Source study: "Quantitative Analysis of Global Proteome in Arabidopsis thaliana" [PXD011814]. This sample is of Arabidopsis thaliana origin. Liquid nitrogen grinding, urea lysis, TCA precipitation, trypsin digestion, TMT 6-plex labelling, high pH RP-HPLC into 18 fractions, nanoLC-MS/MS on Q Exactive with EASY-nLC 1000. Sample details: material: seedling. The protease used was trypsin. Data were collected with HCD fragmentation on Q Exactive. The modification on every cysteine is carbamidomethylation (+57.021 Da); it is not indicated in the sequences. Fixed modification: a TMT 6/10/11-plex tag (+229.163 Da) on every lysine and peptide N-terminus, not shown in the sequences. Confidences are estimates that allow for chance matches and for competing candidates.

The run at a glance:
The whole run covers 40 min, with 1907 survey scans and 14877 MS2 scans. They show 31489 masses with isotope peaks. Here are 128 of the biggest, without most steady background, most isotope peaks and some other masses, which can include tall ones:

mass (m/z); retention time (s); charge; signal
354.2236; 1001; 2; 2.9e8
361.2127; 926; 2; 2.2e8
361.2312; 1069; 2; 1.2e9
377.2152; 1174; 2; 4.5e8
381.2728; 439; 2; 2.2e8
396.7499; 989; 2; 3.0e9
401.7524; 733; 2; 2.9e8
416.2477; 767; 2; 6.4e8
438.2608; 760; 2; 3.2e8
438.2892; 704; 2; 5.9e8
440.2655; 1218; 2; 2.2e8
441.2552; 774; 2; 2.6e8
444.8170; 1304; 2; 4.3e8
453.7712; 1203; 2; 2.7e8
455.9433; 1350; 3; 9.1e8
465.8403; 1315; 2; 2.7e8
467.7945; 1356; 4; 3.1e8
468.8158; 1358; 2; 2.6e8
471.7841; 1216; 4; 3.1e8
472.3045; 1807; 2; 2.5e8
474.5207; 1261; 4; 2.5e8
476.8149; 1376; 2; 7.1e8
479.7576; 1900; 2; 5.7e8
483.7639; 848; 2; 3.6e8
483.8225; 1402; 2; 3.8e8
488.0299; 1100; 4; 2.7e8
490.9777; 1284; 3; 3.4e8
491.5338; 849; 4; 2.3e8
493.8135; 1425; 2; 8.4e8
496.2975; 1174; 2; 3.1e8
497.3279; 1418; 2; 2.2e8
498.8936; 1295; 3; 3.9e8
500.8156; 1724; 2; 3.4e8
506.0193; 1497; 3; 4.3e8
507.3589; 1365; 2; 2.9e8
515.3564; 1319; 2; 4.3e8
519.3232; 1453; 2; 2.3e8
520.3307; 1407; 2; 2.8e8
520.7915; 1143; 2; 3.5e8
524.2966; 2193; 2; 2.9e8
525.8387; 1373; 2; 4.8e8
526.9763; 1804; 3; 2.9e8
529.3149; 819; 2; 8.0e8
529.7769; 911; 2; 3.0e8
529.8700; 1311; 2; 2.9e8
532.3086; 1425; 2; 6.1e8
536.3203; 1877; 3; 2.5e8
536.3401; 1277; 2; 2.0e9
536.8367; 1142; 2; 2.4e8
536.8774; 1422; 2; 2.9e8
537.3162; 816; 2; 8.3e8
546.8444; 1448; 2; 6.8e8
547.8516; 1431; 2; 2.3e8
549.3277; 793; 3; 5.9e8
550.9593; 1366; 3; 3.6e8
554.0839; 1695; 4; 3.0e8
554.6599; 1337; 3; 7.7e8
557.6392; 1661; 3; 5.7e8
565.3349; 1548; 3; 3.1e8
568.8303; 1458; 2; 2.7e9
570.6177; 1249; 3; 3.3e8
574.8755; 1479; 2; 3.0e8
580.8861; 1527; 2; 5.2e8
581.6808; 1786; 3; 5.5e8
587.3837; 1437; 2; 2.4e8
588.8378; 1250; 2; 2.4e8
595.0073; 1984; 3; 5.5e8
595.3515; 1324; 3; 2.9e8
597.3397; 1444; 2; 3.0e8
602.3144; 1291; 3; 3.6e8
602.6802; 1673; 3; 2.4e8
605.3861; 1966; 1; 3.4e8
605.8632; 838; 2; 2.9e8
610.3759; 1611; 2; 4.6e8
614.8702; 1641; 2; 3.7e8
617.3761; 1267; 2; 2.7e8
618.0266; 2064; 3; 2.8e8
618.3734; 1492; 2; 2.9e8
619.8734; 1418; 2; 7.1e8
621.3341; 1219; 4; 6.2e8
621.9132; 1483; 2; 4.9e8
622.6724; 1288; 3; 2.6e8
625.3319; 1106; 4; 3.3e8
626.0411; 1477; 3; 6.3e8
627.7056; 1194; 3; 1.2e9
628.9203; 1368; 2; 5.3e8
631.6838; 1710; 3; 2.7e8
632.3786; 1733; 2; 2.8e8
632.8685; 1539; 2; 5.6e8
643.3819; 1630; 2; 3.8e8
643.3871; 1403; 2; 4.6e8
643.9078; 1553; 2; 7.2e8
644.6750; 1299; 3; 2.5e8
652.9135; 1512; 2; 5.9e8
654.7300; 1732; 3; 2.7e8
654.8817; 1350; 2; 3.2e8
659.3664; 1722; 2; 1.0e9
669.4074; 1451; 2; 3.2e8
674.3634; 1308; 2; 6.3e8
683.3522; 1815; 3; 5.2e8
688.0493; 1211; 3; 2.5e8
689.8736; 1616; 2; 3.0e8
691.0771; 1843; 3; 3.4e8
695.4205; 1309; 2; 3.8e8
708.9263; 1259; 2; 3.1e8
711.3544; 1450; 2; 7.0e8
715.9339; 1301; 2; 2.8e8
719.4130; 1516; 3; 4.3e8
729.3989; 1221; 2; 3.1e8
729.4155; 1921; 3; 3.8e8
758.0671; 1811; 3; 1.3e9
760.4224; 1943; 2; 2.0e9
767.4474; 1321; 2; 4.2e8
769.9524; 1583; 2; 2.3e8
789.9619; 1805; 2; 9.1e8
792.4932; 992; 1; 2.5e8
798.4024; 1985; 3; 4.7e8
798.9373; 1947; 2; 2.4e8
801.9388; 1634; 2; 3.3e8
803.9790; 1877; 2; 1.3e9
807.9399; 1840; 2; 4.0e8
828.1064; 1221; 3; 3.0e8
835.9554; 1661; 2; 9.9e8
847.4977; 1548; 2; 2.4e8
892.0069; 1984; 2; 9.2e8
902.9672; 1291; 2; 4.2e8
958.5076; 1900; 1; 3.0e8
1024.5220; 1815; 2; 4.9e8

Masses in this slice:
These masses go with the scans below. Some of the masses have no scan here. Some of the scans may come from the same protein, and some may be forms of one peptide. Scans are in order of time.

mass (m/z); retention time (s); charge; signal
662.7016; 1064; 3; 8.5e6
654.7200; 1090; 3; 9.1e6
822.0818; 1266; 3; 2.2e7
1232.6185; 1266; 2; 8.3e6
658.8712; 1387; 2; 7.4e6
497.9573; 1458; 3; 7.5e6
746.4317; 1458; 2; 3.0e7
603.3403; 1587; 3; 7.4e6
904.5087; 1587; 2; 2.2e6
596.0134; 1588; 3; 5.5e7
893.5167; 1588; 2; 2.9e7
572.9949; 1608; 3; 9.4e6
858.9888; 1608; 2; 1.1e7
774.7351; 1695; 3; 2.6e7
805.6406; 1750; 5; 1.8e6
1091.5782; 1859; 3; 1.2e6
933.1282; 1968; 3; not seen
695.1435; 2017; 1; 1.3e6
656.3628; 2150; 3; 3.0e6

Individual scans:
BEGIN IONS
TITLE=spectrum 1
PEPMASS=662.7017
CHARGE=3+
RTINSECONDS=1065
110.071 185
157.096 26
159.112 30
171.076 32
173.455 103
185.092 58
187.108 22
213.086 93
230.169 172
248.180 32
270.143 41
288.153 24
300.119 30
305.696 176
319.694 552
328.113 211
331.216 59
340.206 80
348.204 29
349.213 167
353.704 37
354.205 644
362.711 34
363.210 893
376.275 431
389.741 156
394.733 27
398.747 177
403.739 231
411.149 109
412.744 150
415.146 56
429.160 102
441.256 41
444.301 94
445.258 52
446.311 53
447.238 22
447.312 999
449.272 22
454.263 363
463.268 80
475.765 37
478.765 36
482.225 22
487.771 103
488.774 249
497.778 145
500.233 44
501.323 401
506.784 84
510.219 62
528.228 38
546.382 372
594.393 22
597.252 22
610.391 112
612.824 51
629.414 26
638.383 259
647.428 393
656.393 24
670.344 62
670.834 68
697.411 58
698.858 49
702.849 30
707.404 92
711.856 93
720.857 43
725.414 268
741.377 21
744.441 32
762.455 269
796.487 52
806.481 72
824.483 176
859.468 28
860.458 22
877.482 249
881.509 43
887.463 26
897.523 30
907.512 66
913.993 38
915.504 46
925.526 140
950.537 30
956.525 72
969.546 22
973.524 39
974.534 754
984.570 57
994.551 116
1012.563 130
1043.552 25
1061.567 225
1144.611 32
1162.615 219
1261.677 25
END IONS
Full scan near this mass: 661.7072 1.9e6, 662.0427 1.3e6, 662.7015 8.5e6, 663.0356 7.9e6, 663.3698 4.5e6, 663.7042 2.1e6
Rank 1: TIGHSVTSPDDTVAK
ID confidence: 99%
Annotation:
ion	m/z
imm(H)	110.071
SP-CO internal	157.096
SV-CO internal	159.112
SP internal	185.092
SV internal	187.108
PD internal	213.086
whole tag	230.169
SVT-H2O internal	270.143
SVT internal	288.153
SPD internal	300.119
b4++	319.694
PDD internal	328.113
b1	331.216
b5-H2O++	354.205
b5++	363.210
y1	376.275
b6-H2O++	403.739
b6++	412.744
SPDD internal	415.146
PDDT internal	429.160
b2	444.301
y2	447.312
b7-H2O++	454.263
b7++	463.268
y7-H2O++	478.765
y7++	487.771
b8-H2O++	497.778
b3	501.323
b8++	506.784
PDDTV internal	528.228
y3	546.382
a4	610.391
b10++	612.824
y4-H2O	629.414
b4	638.383
y4	647.428
b5-H2O	707.404
b12-H2O++	711.856
b12++	720.857
b5	725.414
y5-H2O	744.441
y5	762.455
a6	796.487
b6	824.483
y6-H2O	859.468
y6-NH3	860.458
y6	877.482
b7-H2O	907.512
b7	925.526
y7-H2O	956.525
y7	974.534
a8	984.570
b8-H2O	994.551
b8	1012.563
y8-H2O	1043.552
y8	1061.567
y9-H2O	1144.611
y9	1162.615
y10	1261.677

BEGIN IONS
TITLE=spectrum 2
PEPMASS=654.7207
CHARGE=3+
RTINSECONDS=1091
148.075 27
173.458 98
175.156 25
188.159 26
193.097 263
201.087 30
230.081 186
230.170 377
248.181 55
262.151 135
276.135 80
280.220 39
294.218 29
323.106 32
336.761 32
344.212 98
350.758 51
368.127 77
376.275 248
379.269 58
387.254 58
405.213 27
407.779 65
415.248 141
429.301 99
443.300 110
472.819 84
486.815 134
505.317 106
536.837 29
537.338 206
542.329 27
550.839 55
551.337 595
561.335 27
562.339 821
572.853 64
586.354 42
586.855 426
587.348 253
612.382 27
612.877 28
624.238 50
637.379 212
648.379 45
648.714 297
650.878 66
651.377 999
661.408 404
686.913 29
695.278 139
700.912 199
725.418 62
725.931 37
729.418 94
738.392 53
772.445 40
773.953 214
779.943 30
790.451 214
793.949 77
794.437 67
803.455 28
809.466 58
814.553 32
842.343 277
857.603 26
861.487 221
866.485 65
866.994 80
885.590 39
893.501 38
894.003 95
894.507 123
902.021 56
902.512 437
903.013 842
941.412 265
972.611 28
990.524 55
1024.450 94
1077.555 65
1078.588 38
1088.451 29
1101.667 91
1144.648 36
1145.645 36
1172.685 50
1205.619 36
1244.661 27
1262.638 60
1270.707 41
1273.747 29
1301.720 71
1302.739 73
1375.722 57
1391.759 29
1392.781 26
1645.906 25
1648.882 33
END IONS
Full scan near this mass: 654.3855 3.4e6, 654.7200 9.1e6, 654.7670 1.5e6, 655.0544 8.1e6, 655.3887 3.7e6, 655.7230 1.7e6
Rank 1: KIGGASEAEVGEK
ID confidence: 99%
Annotation:
ion	m/z
EA internal	201.087
whole tag	230.170
b1++	294.218
b2++	350.758
y1	376.275
b3++	379.269
b4++	407.779
b5++	443.300
b6++	486.815
y2	505.317
b7-H2O++	542.329
b7++	551.337
y3	562.339
b8++	586.855
parent-H2O+++	648.714
b9++	651.377
y4	661.408
b10++	700.912
b11++	729.418
y5-H2O	772.445
y5	790.451
b12++	793.949
b4	814.553
y6	861.487
b5	885.590
b6	972.611
y7	990.524
y8	1077.555
b7	1101.667
y10	1205.619
y11	1262.638
y12	1375.722

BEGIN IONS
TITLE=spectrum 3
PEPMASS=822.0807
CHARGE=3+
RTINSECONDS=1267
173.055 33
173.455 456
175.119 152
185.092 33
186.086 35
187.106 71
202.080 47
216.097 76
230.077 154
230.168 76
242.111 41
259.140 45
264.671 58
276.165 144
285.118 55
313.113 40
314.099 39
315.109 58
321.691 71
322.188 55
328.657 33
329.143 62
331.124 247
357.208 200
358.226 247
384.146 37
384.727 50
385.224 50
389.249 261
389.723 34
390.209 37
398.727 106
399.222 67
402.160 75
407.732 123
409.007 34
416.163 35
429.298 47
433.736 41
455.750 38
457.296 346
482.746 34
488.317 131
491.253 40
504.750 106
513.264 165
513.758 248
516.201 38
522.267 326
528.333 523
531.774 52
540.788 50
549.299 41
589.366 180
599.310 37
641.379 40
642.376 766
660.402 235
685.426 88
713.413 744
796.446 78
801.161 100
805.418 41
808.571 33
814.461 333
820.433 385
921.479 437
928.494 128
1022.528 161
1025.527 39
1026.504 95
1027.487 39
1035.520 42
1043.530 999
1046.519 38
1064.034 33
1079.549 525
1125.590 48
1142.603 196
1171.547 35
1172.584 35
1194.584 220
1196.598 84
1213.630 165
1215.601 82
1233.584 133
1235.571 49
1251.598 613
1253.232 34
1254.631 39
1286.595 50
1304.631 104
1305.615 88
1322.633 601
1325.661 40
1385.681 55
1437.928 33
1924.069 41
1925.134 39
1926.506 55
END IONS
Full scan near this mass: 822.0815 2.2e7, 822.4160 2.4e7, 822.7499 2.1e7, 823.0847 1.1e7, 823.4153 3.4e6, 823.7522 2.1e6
Rank 1: QVANATNDVAGDGTTCATVLTR
ID confidence: 99%
Annotation:
ion	m/z
GD internal	173.055
y1	175.119
AN internal	186.086
ND-CO internal	202.080
TN internal	216.097
ND internal	230.077
whole tag	230.168
y2-NH3	259.140
y2	276.165
TND-H2O internal	313.113
y6-NH3++	322.188
NDV internal	329.143
TND internal	331.124
b1	358.226
y3	389.249
ATND internal	402.160
a2	429.298
b2	457.296
y4	488.317
b3	528.333
y5	589.366
b4	642.376
y6	660.402
b5	713.413
b6-H2O	796.446
b6	814.461
y7	820.433
y8	921.479
y9	1022.528
b8-H2O	1025.527
b8-NH3	1026.504
b8	1043.530
y10	1079.549
b9	1142.603
y11	1194.584
b10-NH3	1196.598
b10	1213.630
y12-H2O	1233.584
y12	1251.598
y13-H2O	1304.631
y13-NH3	1305.615
y13	1322.633
b12	1385.681

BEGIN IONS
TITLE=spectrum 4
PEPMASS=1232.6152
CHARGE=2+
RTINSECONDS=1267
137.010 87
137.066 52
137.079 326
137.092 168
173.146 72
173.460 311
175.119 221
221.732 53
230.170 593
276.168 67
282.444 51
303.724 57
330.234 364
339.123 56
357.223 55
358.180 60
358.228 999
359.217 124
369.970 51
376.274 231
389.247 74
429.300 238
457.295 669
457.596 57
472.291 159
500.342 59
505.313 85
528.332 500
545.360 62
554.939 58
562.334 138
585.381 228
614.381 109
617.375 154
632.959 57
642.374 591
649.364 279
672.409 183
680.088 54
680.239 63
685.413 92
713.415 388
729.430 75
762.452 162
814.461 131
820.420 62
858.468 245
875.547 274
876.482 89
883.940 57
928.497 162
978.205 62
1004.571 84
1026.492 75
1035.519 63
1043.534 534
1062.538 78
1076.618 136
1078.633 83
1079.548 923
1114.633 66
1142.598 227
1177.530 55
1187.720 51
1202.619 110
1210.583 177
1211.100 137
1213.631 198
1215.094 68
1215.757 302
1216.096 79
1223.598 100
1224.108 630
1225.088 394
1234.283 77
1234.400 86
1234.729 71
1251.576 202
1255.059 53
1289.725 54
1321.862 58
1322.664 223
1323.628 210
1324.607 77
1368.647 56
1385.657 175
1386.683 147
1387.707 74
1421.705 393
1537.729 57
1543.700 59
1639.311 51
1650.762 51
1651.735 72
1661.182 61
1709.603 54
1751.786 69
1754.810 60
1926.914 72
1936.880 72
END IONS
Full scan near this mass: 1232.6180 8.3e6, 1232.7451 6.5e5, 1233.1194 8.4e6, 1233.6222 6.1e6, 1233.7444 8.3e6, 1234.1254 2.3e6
The same neutral mass as scan 3, at another charge and at about the same time. Recurring here: that scan's b9, b10, y1, y2, y3, y7, y10 and y12.
Rank 1: QVANATNDVAGDGTTCATVLTR
ID confidence: 99%
Annotation:
ion	m/z
y1	175.119
whole tag	230.170
y2	276.168
a1	330.234
b1	358.228
y3	389.247
a2	429.300
b2	457.295
a3	500.342
b3	528.332
a4	614.381
b4	642.374
a5	685.413
b5	713.415
b6	814.461
y7	820.420
b7	928.497
b8-NH3	1026.492
b8	1043.534
y10-NH3	1062.538
y10	1079.548
b9	1142.598
y11-NH3	1177.530
b10	1213.631
parent-H2O++	1223.598
parent-NH3++	1224.108
y12	1251.576
b12-NH3	1368.647
y14	1421.705
y16	1650.762
y19	1936.880

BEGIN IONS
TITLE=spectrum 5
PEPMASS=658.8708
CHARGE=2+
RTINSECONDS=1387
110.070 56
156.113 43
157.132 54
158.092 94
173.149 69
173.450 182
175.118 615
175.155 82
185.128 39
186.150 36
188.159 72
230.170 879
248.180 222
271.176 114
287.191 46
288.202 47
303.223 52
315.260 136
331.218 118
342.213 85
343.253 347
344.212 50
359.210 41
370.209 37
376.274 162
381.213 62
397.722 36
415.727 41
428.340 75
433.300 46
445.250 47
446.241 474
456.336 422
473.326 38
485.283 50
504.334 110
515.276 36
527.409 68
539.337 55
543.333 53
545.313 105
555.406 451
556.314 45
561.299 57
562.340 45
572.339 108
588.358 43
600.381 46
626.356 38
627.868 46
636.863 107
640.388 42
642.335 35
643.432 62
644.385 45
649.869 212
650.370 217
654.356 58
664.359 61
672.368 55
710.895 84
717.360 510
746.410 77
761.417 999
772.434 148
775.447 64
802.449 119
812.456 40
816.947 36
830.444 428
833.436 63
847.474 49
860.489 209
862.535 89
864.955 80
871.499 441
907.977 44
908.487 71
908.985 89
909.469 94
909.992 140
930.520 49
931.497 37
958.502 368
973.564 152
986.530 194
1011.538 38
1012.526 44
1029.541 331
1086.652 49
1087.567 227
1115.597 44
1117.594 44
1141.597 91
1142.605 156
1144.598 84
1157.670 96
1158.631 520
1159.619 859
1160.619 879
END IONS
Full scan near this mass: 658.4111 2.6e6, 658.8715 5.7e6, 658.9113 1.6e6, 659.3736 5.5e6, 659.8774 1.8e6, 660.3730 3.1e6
Rank 1: TDVDGLQALR
ID confidence: 99%
Annotation:
ion	m/z
y1-NH3	158.092
y1	175.118
whole tag	230.170
y2-NH3	271.176
y2	288.202
a1	303.223
b1	331.218
y3-NH3	342.213
GLQA internal	370.209
b2	446.241
b3	545.313
y5	600.381
b4-H2O	642.335
parent-H2O++	649.869
parent-H2O++ iso1	650.370
b5	717.360
y7	772.434
a6	802.449
b6	830.444
y8	871.499
b7	958.502
y9	986.530
b8-H2O	1011.538
b8	1029.541

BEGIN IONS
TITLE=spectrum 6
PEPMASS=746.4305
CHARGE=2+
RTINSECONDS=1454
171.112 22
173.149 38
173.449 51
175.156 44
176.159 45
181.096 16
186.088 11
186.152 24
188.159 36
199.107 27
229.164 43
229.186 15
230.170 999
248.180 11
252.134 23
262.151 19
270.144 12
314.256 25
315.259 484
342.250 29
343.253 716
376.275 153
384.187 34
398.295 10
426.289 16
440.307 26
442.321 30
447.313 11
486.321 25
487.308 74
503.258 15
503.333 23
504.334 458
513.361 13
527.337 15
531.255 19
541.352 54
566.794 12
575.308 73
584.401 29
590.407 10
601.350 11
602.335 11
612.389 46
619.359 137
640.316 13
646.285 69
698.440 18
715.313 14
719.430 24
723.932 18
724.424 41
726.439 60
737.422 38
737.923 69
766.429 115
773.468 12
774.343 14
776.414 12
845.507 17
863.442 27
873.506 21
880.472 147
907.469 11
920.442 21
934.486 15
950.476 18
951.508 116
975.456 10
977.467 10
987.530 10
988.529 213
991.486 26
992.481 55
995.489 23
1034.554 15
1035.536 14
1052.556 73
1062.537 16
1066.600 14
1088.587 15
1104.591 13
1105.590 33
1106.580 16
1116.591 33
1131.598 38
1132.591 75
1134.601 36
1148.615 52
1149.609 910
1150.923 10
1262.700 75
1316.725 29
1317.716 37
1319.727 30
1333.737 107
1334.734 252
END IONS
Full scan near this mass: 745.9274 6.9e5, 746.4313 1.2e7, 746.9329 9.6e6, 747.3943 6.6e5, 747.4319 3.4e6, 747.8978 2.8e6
Rank 1: LPTANFDQK
ID confidence: 99%
Annotation:
ion	m/z
PT-CO internal	171.112
PT-H2O internal	181.096
AN internal	186.088
PT internal	199.107
whole tag	230.170
PTA-H2O internal	252.134
PTA internal	270.144
a1	315.259
b1	343.253
y1	376.275
PTAN internal	384.187
b2	440.307
y2-H2O	486.321
y2-NH3	487.308
y2	504.334
a3	513.361
PTANF internal	531.255
b3	541.352
y8-NH3++	566.794
y8++	575.308
y3-H2O	601.350
y3-NH3	602.335
b4	612.389
y3	619.359
PTANFD internal	646.285
a5	698.440
b5	726.439
parent-H2O++	737.422
parent-NH3++	737.923
y4	766.429
a6	845.507
y5-NH3	863.442
b6	873.506
y5	880.472
y6-NH3	934.486
y6	951.508
b7	988.529
y7-H2O	1034.554
y7-NH3	1035.536
y7	1052.556
a8	1088.587
b8	1116.591
y8-H2O	1131.598
y8-NH3	1132.591
y8	1149.609

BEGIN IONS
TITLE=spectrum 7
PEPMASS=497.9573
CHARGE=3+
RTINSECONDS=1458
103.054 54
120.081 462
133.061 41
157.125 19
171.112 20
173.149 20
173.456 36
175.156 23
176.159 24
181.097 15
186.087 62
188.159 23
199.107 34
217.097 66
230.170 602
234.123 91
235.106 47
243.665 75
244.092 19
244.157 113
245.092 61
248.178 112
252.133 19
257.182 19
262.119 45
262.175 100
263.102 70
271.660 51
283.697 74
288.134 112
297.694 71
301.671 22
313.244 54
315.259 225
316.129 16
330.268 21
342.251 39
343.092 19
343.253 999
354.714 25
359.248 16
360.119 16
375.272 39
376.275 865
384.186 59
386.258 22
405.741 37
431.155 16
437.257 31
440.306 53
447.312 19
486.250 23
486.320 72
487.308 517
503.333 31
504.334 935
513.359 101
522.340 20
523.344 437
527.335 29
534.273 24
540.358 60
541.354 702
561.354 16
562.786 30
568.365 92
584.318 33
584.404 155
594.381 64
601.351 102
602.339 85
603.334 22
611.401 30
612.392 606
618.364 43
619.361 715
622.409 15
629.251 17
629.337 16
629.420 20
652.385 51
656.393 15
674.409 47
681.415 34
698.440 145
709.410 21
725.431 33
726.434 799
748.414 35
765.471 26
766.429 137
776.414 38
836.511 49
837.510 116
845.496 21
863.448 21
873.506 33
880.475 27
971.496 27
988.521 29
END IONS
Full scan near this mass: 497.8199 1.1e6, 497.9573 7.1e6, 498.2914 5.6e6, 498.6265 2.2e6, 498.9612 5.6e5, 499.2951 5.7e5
Same neutral mass as scan 6, in a different charge state and at about the same time. Shared peaks include scan 6's b5, b6, b7, y1, y2, y3, y4 and y5.
Rank 1: LPTANFDQK
ID confidence: 99%
Annotation:
ion	m/z
imm(F)	120.081
PT-CO internal	171.112
PT-H2O internal	181.097
AN internal	186.087
PT internal	199.107
whole tag	230.170
NF-CO internal	234.123
FD-CO internal	235.106
DQ internal	244.092
y2-NH3++	244.157
NF internal	262.119
FD internal	263.102
y3-NH3++	301.671
a1	315.259
b1	343.253
y1-NH3	359.248
y1	376.275
PTAN internal	384.186
b2	440.306
y2-H2O	486.320
y2-NH3	487.308
y2	504.334
a3	513.359
b3-H2O	523.344
b3	541.354
b4-H2O	594.381
y3-H2O	601.351
y3-NH3	602.339
b4	612.392
y3	619.361
a5	698.440
b5-NH3	709.410
b5	726.434
y4-H2O	748.414
y4	766.429
y5-NH3	863.448
b6	873.506
y5	880.475
b7-NH3	971.496
b7	988.521

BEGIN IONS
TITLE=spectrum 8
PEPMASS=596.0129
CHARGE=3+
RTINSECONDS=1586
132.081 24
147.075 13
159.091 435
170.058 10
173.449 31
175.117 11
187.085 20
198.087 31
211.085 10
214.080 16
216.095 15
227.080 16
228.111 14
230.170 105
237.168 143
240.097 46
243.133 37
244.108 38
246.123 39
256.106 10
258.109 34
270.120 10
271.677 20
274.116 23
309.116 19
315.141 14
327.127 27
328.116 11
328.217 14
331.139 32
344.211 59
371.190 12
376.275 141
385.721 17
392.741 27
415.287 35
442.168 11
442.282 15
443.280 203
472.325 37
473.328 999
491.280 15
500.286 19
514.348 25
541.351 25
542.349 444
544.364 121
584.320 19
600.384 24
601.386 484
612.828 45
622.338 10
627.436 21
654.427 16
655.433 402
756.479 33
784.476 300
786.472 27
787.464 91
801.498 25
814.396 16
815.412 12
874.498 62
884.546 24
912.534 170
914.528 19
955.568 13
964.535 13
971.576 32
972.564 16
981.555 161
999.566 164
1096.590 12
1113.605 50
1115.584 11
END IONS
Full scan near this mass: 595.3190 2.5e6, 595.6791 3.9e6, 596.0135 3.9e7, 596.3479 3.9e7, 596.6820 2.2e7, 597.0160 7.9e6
Rank 1: NVVIEQSWGAPK
ID confidence: 99%
Annotation:
ion	m/z
imm(W)	159.091
whole tag	230.170
y2++	237.168
EQ-H2O internal	240.097
IE internal	243.133
WG internal	244.108
SW-CO internal	246.123
SW-H2O internal	256.106
EQ internal	258.109
SW internal	274.116
SWG internal	331.139
b1	344.211
IEQ internal	371.190
y1	376.275
y5-NH3++	385.721
a2	415.287
b2	443.280
y2	473.328
b3	542.349
y3	544.364
y4	601.386
a4	627.436
b4	655.433
a5	756.479
b5	784.476
y5	787.464
y6	874.498
b6	912.534
a7	971.576
b7-H2O	981.555
b7	999.566

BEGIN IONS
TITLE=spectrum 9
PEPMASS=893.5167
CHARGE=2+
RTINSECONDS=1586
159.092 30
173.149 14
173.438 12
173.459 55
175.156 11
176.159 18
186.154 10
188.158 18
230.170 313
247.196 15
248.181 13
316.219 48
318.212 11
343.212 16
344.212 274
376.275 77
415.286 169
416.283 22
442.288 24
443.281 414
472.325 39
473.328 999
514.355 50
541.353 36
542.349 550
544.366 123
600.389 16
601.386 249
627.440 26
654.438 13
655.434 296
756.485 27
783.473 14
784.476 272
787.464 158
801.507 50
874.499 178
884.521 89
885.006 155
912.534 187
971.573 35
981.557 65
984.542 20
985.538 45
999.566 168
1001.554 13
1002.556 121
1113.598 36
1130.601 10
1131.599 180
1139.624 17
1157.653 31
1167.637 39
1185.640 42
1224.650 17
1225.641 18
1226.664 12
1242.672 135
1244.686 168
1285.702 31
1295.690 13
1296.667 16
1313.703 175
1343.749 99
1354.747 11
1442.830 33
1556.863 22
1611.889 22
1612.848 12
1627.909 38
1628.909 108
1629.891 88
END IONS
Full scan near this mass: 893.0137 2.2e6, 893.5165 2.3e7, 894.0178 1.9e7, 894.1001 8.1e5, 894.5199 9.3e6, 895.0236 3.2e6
The same neutral mass as scan 8, at another charge and at about the same time. Shared peaks include scan 8's b6, b7, y1, y2, y3, y4, y5 and y6.
Rank 1: NVVIEQSWGAPK
ID confidence: 99%
Annotation:
ion	m/z
imm(W)	159.092
whole tag	230.170
a1	316.219
b1	344.212
y1	376.275
a2	415.286
b2	443.281
y2	473.328
a3	514.355
b3	542.349
y3	544.366
y4	601.386
a4	627.440
b4	655.434
a5	756.485
b5	784.476
y5	787.464
y6	874.499
parent-NH3++	885.006
b6	912.534
a7	971.573
b7-H2O	981.557
y7-H2O	984.542
y7-NH3	985.538
b7	999.566
y7	1002.556
y8	1131.599
a8	1157.653
b8-H2O	1167.637
b8	1185.640
b9-H2O	1224.650
b9-NH3	1225.641
y9-H2O	1226.664
b9	1242.672
y9	1244.686
a10	1285.702
b10-H2O	1295.690
b10-NH3	1296.667
b10	1313.703
y10	1343.749
y11	1442.830

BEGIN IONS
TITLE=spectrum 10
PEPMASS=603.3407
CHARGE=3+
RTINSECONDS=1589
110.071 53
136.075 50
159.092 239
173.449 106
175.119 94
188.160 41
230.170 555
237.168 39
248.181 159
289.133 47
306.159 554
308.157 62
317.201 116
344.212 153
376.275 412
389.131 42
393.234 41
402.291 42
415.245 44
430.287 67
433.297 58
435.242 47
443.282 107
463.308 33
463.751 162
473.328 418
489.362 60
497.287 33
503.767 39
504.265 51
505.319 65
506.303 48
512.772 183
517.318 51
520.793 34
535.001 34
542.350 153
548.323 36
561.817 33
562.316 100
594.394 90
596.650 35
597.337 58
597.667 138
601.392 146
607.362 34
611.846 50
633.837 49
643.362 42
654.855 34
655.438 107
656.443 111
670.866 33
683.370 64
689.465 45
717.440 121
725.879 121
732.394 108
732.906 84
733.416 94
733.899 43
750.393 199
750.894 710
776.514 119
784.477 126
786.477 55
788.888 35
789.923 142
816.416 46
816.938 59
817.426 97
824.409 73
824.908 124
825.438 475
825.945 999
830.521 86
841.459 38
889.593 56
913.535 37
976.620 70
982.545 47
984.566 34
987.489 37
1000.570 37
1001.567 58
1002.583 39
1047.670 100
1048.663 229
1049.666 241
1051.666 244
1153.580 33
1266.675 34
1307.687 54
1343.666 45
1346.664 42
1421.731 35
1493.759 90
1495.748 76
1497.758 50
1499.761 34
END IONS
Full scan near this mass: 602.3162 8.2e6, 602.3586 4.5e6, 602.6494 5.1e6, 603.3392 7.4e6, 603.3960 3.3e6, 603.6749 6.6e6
Rank 1: unknown

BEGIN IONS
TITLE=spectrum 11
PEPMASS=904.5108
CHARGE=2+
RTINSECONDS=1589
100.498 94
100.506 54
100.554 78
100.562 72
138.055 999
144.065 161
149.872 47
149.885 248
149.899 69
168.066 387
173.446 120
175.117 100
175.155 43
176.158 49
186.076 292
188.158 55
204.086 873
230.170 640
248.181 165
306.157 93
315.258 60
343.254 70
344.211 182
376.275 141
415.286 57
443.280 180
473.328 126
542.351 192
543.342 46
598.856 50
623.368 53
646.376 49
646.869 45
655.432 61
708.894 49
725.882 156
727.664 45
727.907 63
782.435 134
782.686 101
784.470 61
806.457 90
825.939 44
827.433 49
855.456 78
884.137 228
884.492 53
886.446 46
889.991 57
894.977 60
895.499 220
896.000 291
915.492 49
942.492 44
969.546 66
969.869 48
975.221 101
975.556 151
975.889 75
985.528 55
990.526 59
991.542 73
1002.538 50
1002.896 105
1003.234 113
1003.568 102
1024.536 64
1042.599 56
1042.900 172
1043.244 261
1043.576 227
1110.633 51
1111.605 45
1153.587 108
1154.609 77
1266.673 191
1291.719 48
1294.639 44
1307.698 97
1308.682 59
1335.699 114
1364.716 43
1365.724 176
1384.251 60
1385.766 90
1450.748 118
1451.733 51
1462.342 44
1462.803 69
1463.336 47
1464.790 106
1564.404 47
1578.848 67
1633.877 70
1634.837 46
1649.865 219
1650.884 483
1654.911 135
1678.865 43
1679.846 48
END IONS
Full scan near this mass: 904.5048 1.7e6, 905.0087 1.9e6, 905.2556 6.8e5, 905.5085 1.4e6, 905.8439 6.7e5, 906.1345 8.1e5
Against scan 9, the neutral mass is about 21.99 Da heavier. Shared peaks include that scan's b1, b2, b3, b4, y1, y2 and y7. Moved by the same mass: scan 9's b5 to 806.457, b10 to 1335.699, y8 to 1153.587, y9 to 1266.673, y10 to 1365.724.
Rank 1: NVVIEQSWGAPK with a sodium ion in place of a proton (+21.982 Da); the site is not settled
ID confidence: 90%
Annotation:
ion	m/z
whole tag	230.170
b1	344.211
y1	376.275
a2	415.286
b2	443.280
y2	473.328
b3	542.351
b4	655.432
b5	806.457
parent-H2O++	895.499
parent-NH3++	896.000
y7-NH3	985.528
y7	1002.538
y8	1153.587
y9	1266.673
a10	1307.698
b10	1335.699
y10	1365.724
y11	1464.790

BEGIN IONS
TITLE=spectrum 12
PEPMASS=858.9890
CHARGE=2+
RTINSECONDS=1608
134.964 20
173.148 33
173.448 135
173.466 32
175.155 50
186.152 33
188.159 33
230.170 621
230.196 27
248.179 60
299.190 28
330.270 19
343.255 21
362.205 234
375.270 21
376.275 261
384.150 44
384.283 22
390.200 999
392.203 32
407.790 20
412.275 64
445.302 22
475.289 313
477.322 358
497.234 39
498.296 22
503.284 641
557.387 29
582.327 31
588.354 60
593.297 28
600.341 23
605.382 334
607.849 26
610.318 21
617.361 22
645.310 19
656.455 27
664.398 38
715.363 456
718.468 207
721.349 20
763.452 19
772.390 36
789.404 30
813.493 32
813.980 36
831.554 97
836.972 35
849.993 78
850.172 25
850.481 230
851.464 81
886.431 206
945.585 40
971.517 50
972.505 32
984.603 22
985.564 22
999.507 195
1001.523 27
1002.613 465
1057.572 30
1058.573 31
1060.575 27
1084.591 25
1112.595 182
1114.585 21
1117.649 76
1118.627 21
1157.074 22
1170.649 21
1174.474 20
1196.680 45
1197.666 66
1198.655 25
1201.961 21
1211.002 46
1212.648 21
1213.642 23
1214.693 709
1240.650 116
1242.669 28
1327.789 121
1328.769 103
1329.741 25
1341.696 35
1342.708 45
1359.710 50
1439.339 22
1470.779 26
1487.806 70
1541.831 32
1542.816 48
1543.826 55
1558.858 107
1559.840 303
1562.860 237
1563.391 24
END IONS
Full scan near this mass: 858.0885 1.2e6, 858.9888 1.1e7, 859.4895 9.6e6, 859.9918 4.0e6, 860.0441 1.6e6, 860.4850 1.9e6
Rank 1: CLPDGNLLQTK
ID confidence: 99%
Annotation:
ion	m/z
whole tag	230.170
a1	362.205
y1	376.275
PDGN internal	384.150
b1	390.200
a2	475.289
y2	477.322
PDGNL internal	497.234
b2	503.284
b3-H2O	582.327
y3-NH3	588.354
b3	600.341
y3	605.382
y9++	607.849
PDGNLL internal	610.318
y10++	664.398
b4	715.363
y4	718.468
b5	772.390
y5	831.554
parent-H2O++	849.993
parent-NH3++	850.481
b6	886.431
y6	945.585
a7	971.517
y7-H2O	984.603
b7	999.507
y7	1002.613
b8	1112.595
y8	1117.649
y9-H2O	1196.680
y9-NH3	1197.666
y9	1214.693
b9	1240.650
y10	1327.789
b10	1341.696
b10 iso1	1342.708

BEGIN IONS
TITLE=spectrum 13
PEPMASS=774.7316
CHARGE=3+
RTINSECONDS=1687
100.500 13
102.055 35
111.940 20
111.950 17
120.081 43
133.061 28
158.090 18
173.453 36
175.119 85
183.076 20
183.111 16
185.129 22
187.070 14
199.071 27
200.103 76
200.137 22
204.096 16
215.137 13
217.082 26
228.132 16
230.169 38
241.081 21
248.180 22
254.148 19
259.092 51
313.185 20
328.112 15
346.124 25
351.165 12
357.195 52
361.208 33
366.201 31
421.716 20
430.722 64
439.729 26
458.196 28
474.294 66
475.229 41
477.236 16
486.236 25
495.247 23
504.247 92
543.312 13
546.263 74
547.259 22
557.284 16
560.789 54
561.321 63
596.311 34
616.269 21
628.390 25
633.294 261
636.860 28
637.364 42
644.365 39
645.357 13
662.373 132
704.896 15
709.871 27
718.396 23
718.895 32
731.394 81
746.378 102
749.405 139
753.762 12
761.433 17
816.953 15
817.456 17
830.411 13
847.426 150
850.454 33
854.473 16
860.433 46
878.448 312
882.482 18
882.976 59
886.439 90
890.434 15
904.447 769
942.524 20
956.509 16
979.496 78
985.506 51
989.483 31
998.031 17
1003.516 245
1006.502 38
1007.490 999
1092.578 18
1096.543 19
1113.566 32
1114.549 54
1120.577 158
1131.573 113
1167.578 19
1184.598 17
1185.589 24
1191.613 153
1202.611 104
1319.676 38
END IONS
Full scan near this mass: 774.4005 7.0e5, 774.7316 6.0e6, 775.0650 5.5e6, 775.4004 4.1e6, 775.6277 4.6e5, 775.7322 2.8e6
Rank 1: MISTSEEIAQVGTISANGER
ID confidence: 99%
Annotation:
ion	m/z
imm(E)	102.055
y1-NH3	158.090
y1	175.119
IA internal	185.129
GE internal	187.070
SE-H2O internal	199.071
AQ internal	200.103
QV-CO internal	200.137
TI internal	215.137
SE internal	217.082
QV internal	228.132
whole tag	230.169
EE-H2O internal	241.081
EE internal	259.092
IAQ internal	313.185
SEE-H2O internal	328.112
SEE internal	346.124
b1	361.208
y4-NH3	458.196
b2	474.294
y4	475.229
b3-H2O	543.312
y5	546.263
y11-H2O++	557.284
b3	561.321
y6-NH3	616.269
y6	633.294
b4-H2O	644.365
b4	662.373
b5-H2O	731.394
y7	746.378
b5	749.405
y8	847.426
a6	850.454
b6-H2O	860.433
b6	878.448
y9-H2O	886.439
y9	904.447
a7	979.496
y10-H2O	985.506
b7-H2O	989.483
y10	1003.516
b7	1007.490
a8	1092.578
y11-H2O	1113.566
y11-NH3	1114.549
b8	1120.577
y11	1131.573
y12-H2O	1184.598
y12-NH3	1185.589
b9	1191.613
y12	1202.611
b10	1319.676

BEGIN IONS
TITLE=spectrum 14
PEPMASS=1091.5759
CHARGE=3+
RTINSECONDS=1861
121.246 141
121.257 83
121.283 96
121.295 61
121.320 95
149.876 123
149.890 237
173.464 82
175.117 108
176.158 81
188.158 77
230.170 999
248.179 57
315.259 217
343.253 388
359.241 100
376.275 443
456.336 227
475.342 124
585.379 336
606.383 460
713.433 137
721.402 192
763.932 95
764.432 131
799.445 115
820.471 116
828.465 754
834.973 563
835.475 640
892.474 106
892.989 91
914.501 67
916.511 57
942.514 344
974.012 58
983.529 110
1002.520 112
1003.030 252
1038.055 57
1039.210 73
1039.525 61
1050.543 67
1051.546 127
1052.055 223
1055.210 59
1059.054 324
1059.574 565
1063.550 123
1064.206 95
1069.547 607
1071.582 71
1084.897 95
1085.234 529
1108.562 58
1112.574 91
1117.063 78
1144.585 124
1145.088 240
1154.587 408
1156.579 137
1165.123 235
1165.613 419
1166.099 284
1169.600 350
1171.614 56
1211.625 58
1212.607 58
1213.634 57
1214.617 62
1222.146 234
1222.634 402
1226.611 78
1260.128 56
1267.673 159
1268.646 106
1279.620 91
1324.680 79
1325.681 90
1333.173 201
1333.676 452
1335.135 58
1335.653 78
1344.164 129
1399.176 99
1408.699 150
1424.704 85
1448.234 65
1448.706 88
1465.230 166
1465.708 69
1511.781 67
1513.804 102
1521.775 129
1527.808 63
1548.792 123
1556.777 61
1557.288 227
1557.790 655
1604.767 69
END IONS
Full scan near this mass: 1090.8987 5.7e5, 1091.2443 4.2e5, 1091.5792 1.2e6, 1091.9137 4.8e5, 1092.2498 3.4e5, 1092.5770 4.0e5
Rank 1: LLEQDNPDLGYDAAKGEYVDMVK at M+2
ID confidence: 99%
Annotation:
ion	m/z
whole tag	230.170
a1	315.259
b1	343.253
y1-NH3	359.241
y1	376.275
b2	456.336
y2	475.342
b3	585.379
y3	606.383
b4	713.433
y4	721.402
y9++	763.932
y9++ iso1	764.432
y10++	799.445
y5	820.471
b5	828.465
y11++	834.973
y11++ iso1	835.475
y12++	892.474
b6	942.514
y13++	974.012
y6	983.529
y14++	1002.520
y14++ iso1	1003.030
y15-NH3++	1050.543
b15++	1051.546
b15++ iso1	1052.055
y15++	1059.054
parent-H2O+++	1084.897
parent-NH3+++	1085.234
y7	1112.574
b17++	1144.585
b17++ iso1	1145.088
b8	1154.587
y17-NH3++	1156.579
y17++	1165.123
y8	1169.600
y18-NH3++	1213.634
y18++	1222.146
b9	1267.673
y19++	1279.620
b10	1324.680
b10 iso1	1325.681
b20++	1333.173
b20++ iso1	1333.676
y20-NH3++	1335.135
y21-H2O++	1399.176
b22++	1448.234

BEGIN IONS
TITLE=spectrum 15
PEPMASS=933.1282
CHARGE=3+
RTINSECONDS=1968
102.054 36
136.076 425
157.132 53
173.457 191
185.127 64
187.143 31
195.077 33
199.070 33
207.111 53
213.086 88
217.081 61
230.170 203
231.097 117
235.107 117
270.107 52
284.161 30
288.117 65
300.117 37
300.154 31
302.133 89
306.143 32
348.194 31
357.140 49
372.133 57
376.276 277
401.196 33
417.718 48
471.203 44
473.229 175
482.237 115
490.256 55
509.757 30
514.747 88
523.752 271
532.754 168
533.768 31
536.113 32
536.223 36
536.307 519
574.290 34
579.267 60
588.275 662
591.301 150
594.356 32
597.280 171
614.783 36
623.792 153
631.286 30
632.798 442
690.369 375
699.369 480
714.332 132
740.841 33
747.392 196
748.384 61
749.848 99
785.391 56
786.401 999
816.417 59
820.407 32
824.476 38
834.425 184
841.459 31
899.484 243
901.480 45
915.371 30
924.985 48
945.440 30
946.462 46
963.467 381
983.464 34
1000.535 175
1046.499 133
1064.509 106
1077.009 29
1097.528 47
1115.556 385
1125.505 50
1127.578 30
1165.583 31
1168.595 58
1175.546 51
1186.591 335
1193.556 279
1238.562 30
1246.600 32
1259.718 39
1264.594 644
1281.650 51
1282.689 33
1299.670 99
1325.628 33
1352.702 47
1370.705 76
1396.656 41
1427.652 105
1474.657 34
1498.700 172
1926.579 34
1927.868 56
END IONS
Rank 1: METVGSETEAYAIADTISYCK
ID confidence: 99%
Annotation:
ion	m/z
imm(E)	102.054
imm(Y)	136.076
AI-CO internal	157.132
AI internal	185.127
SE-H2O internal	199.070
AY-CO internal	207.111
ET-H2O internal	213.086
SE internal	217.081
whole tag	230.170
ET internal	231.097
AY internal	235.107
ADT-H2O internal	270.107
ADT internal	288.117
IAD internal	300.154
TEA internal	302.133
AYA internal	306.143
YAI internal	348.194
y1	376.276
b2	490.256
y2	536.307
b3	591.301
b4	690.369
y3	699.369
b5	747.392
y4	786.401
b6-H2O	816.417
b6	834.425
y5	899.484
b7	963.467
y6	1000.535
b8-H2O	1046.499
b8	1064.509
y7	1115.556
y8-H2O	1168.595
b9-H2O	1175.546
y8	1186.591
b9	1193.556
b10	1264.594
y9	1299.670
y10-H2O	1352.702
y10	1370.705
b11	1427.652
b12	1498.700

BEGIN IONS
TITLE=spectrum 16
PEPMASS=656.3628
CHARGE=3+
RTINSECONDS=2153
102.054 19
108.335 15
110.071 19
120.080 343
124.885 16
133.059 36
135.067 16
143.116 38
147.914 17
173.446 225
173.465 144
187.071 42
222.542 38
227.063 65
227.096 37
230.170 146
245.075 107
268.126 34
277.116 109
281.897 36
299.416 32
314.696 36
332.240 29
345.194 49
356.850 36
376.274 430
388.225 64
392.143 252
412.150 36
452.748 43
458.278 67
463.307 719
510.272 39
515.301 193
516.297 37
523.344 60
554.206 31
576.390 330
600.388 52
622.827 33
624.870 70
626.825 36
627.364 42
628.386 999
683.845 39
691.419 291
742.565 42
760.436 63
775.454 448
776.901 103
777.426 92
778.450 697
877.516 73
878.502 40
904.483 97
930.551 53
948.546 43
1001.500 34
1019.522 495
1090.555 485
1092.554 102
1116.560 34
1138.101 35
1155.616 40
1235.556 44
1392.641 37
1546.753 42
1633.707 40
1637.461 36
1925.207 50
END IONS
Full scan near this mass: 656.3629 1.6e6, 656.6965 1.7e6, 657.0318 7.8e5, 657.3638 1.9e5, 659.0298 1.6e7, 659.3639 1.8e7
Rank 1: DLGLFEDAVSDLSK
ID confidence: 99%
Annotation:
ion	m/z
imm(E)	102.054
imm(F)	120.080
DA internal	187.071
ED-H2O internal	227.063
whole tag	230.170
ED internal	245.075
FE internal	277.116
b1	345.194
y1	376.274
FED internal	392.143
b2	458.278
y2	463.307
b3	515.301
y3	576.390
a4	600.388
b4	628.386
y4	691.419
y5-H2O	760.436
b5	775.454
y5	778.450
y6	877.516
y7-H2O	930.551
y7	948.546
b7-H2O	1001.500
b7	1019.522
b8	1090.555

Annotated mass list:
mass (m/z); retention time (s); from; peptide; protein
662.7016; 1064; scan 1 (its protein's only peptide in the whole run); TIGHSVTSPDDTVAK; PMM (rests on one peptide)
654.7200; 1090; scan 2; KIGGASEAEVGEK; CPN60
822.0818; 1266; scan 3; QVANATNDVAGDGTTCATVLTR; CPN60 (or a close relative)
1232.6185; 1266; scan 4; QVANATNDVAGDGTTCATVLTR; CPN60 (or a close relative)
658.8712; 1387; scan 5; TDVDGLQALR; OEP61
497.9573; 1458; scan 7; LPTANFDQK; CPN60
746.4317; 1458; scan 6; LPTANFDQK; CPN60
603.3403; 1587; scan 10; unassigned; -
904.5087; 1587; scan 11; NVVIEQSWGAPK plus a sodium ion in place of a proton (+21.982 Da), site not determined; CPN60
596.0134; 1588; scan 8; NVVIEQSWGAPK; CPN60
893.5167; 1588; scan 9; NVVIEQSWGAPK; CPN60
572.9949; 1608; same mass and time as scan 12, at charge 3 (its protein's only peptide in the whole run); CLPDGNLLQTK; At3g03100 (rests on one peptide)
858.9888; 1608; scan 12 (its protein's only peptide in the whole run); CLPDGNLLQTK; At3g03100 (rests on one peptide)
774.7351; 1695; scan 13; MISTSEEIAQVGTISANGER; CPN60
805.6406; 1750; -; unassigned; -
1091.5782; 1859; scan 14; LLEQDNPDLGYDAAKGEYVDMVK at M+2; CPN60
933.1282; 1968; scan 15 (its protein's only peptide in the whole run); METVGSETEAYAIADTISYCK; CLPR1 (rests on one peptide)
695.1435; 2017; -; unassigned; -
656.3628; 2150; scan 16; DLGLFEDAVSDLSK; OEP61

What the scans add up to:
- Scans 2, 3, 4, 6, 7, 8, 9, 11, 13 and 14: 6 peptides of Chaperonin CPN60, mitochondrial (CPN60, P29197). These scans cover residues 67-78, 106-127, 167-186, 410-422, 459-467 and 499-521 of its 577 residues. 1 of the peptides could also come from a close relative.
- Scans 5 and 16: 2 peptides of Outer envelope protein 61 (OEP61, B7ZWR6). These scans cover residues 192-205 and 271-280 of its 554 residues.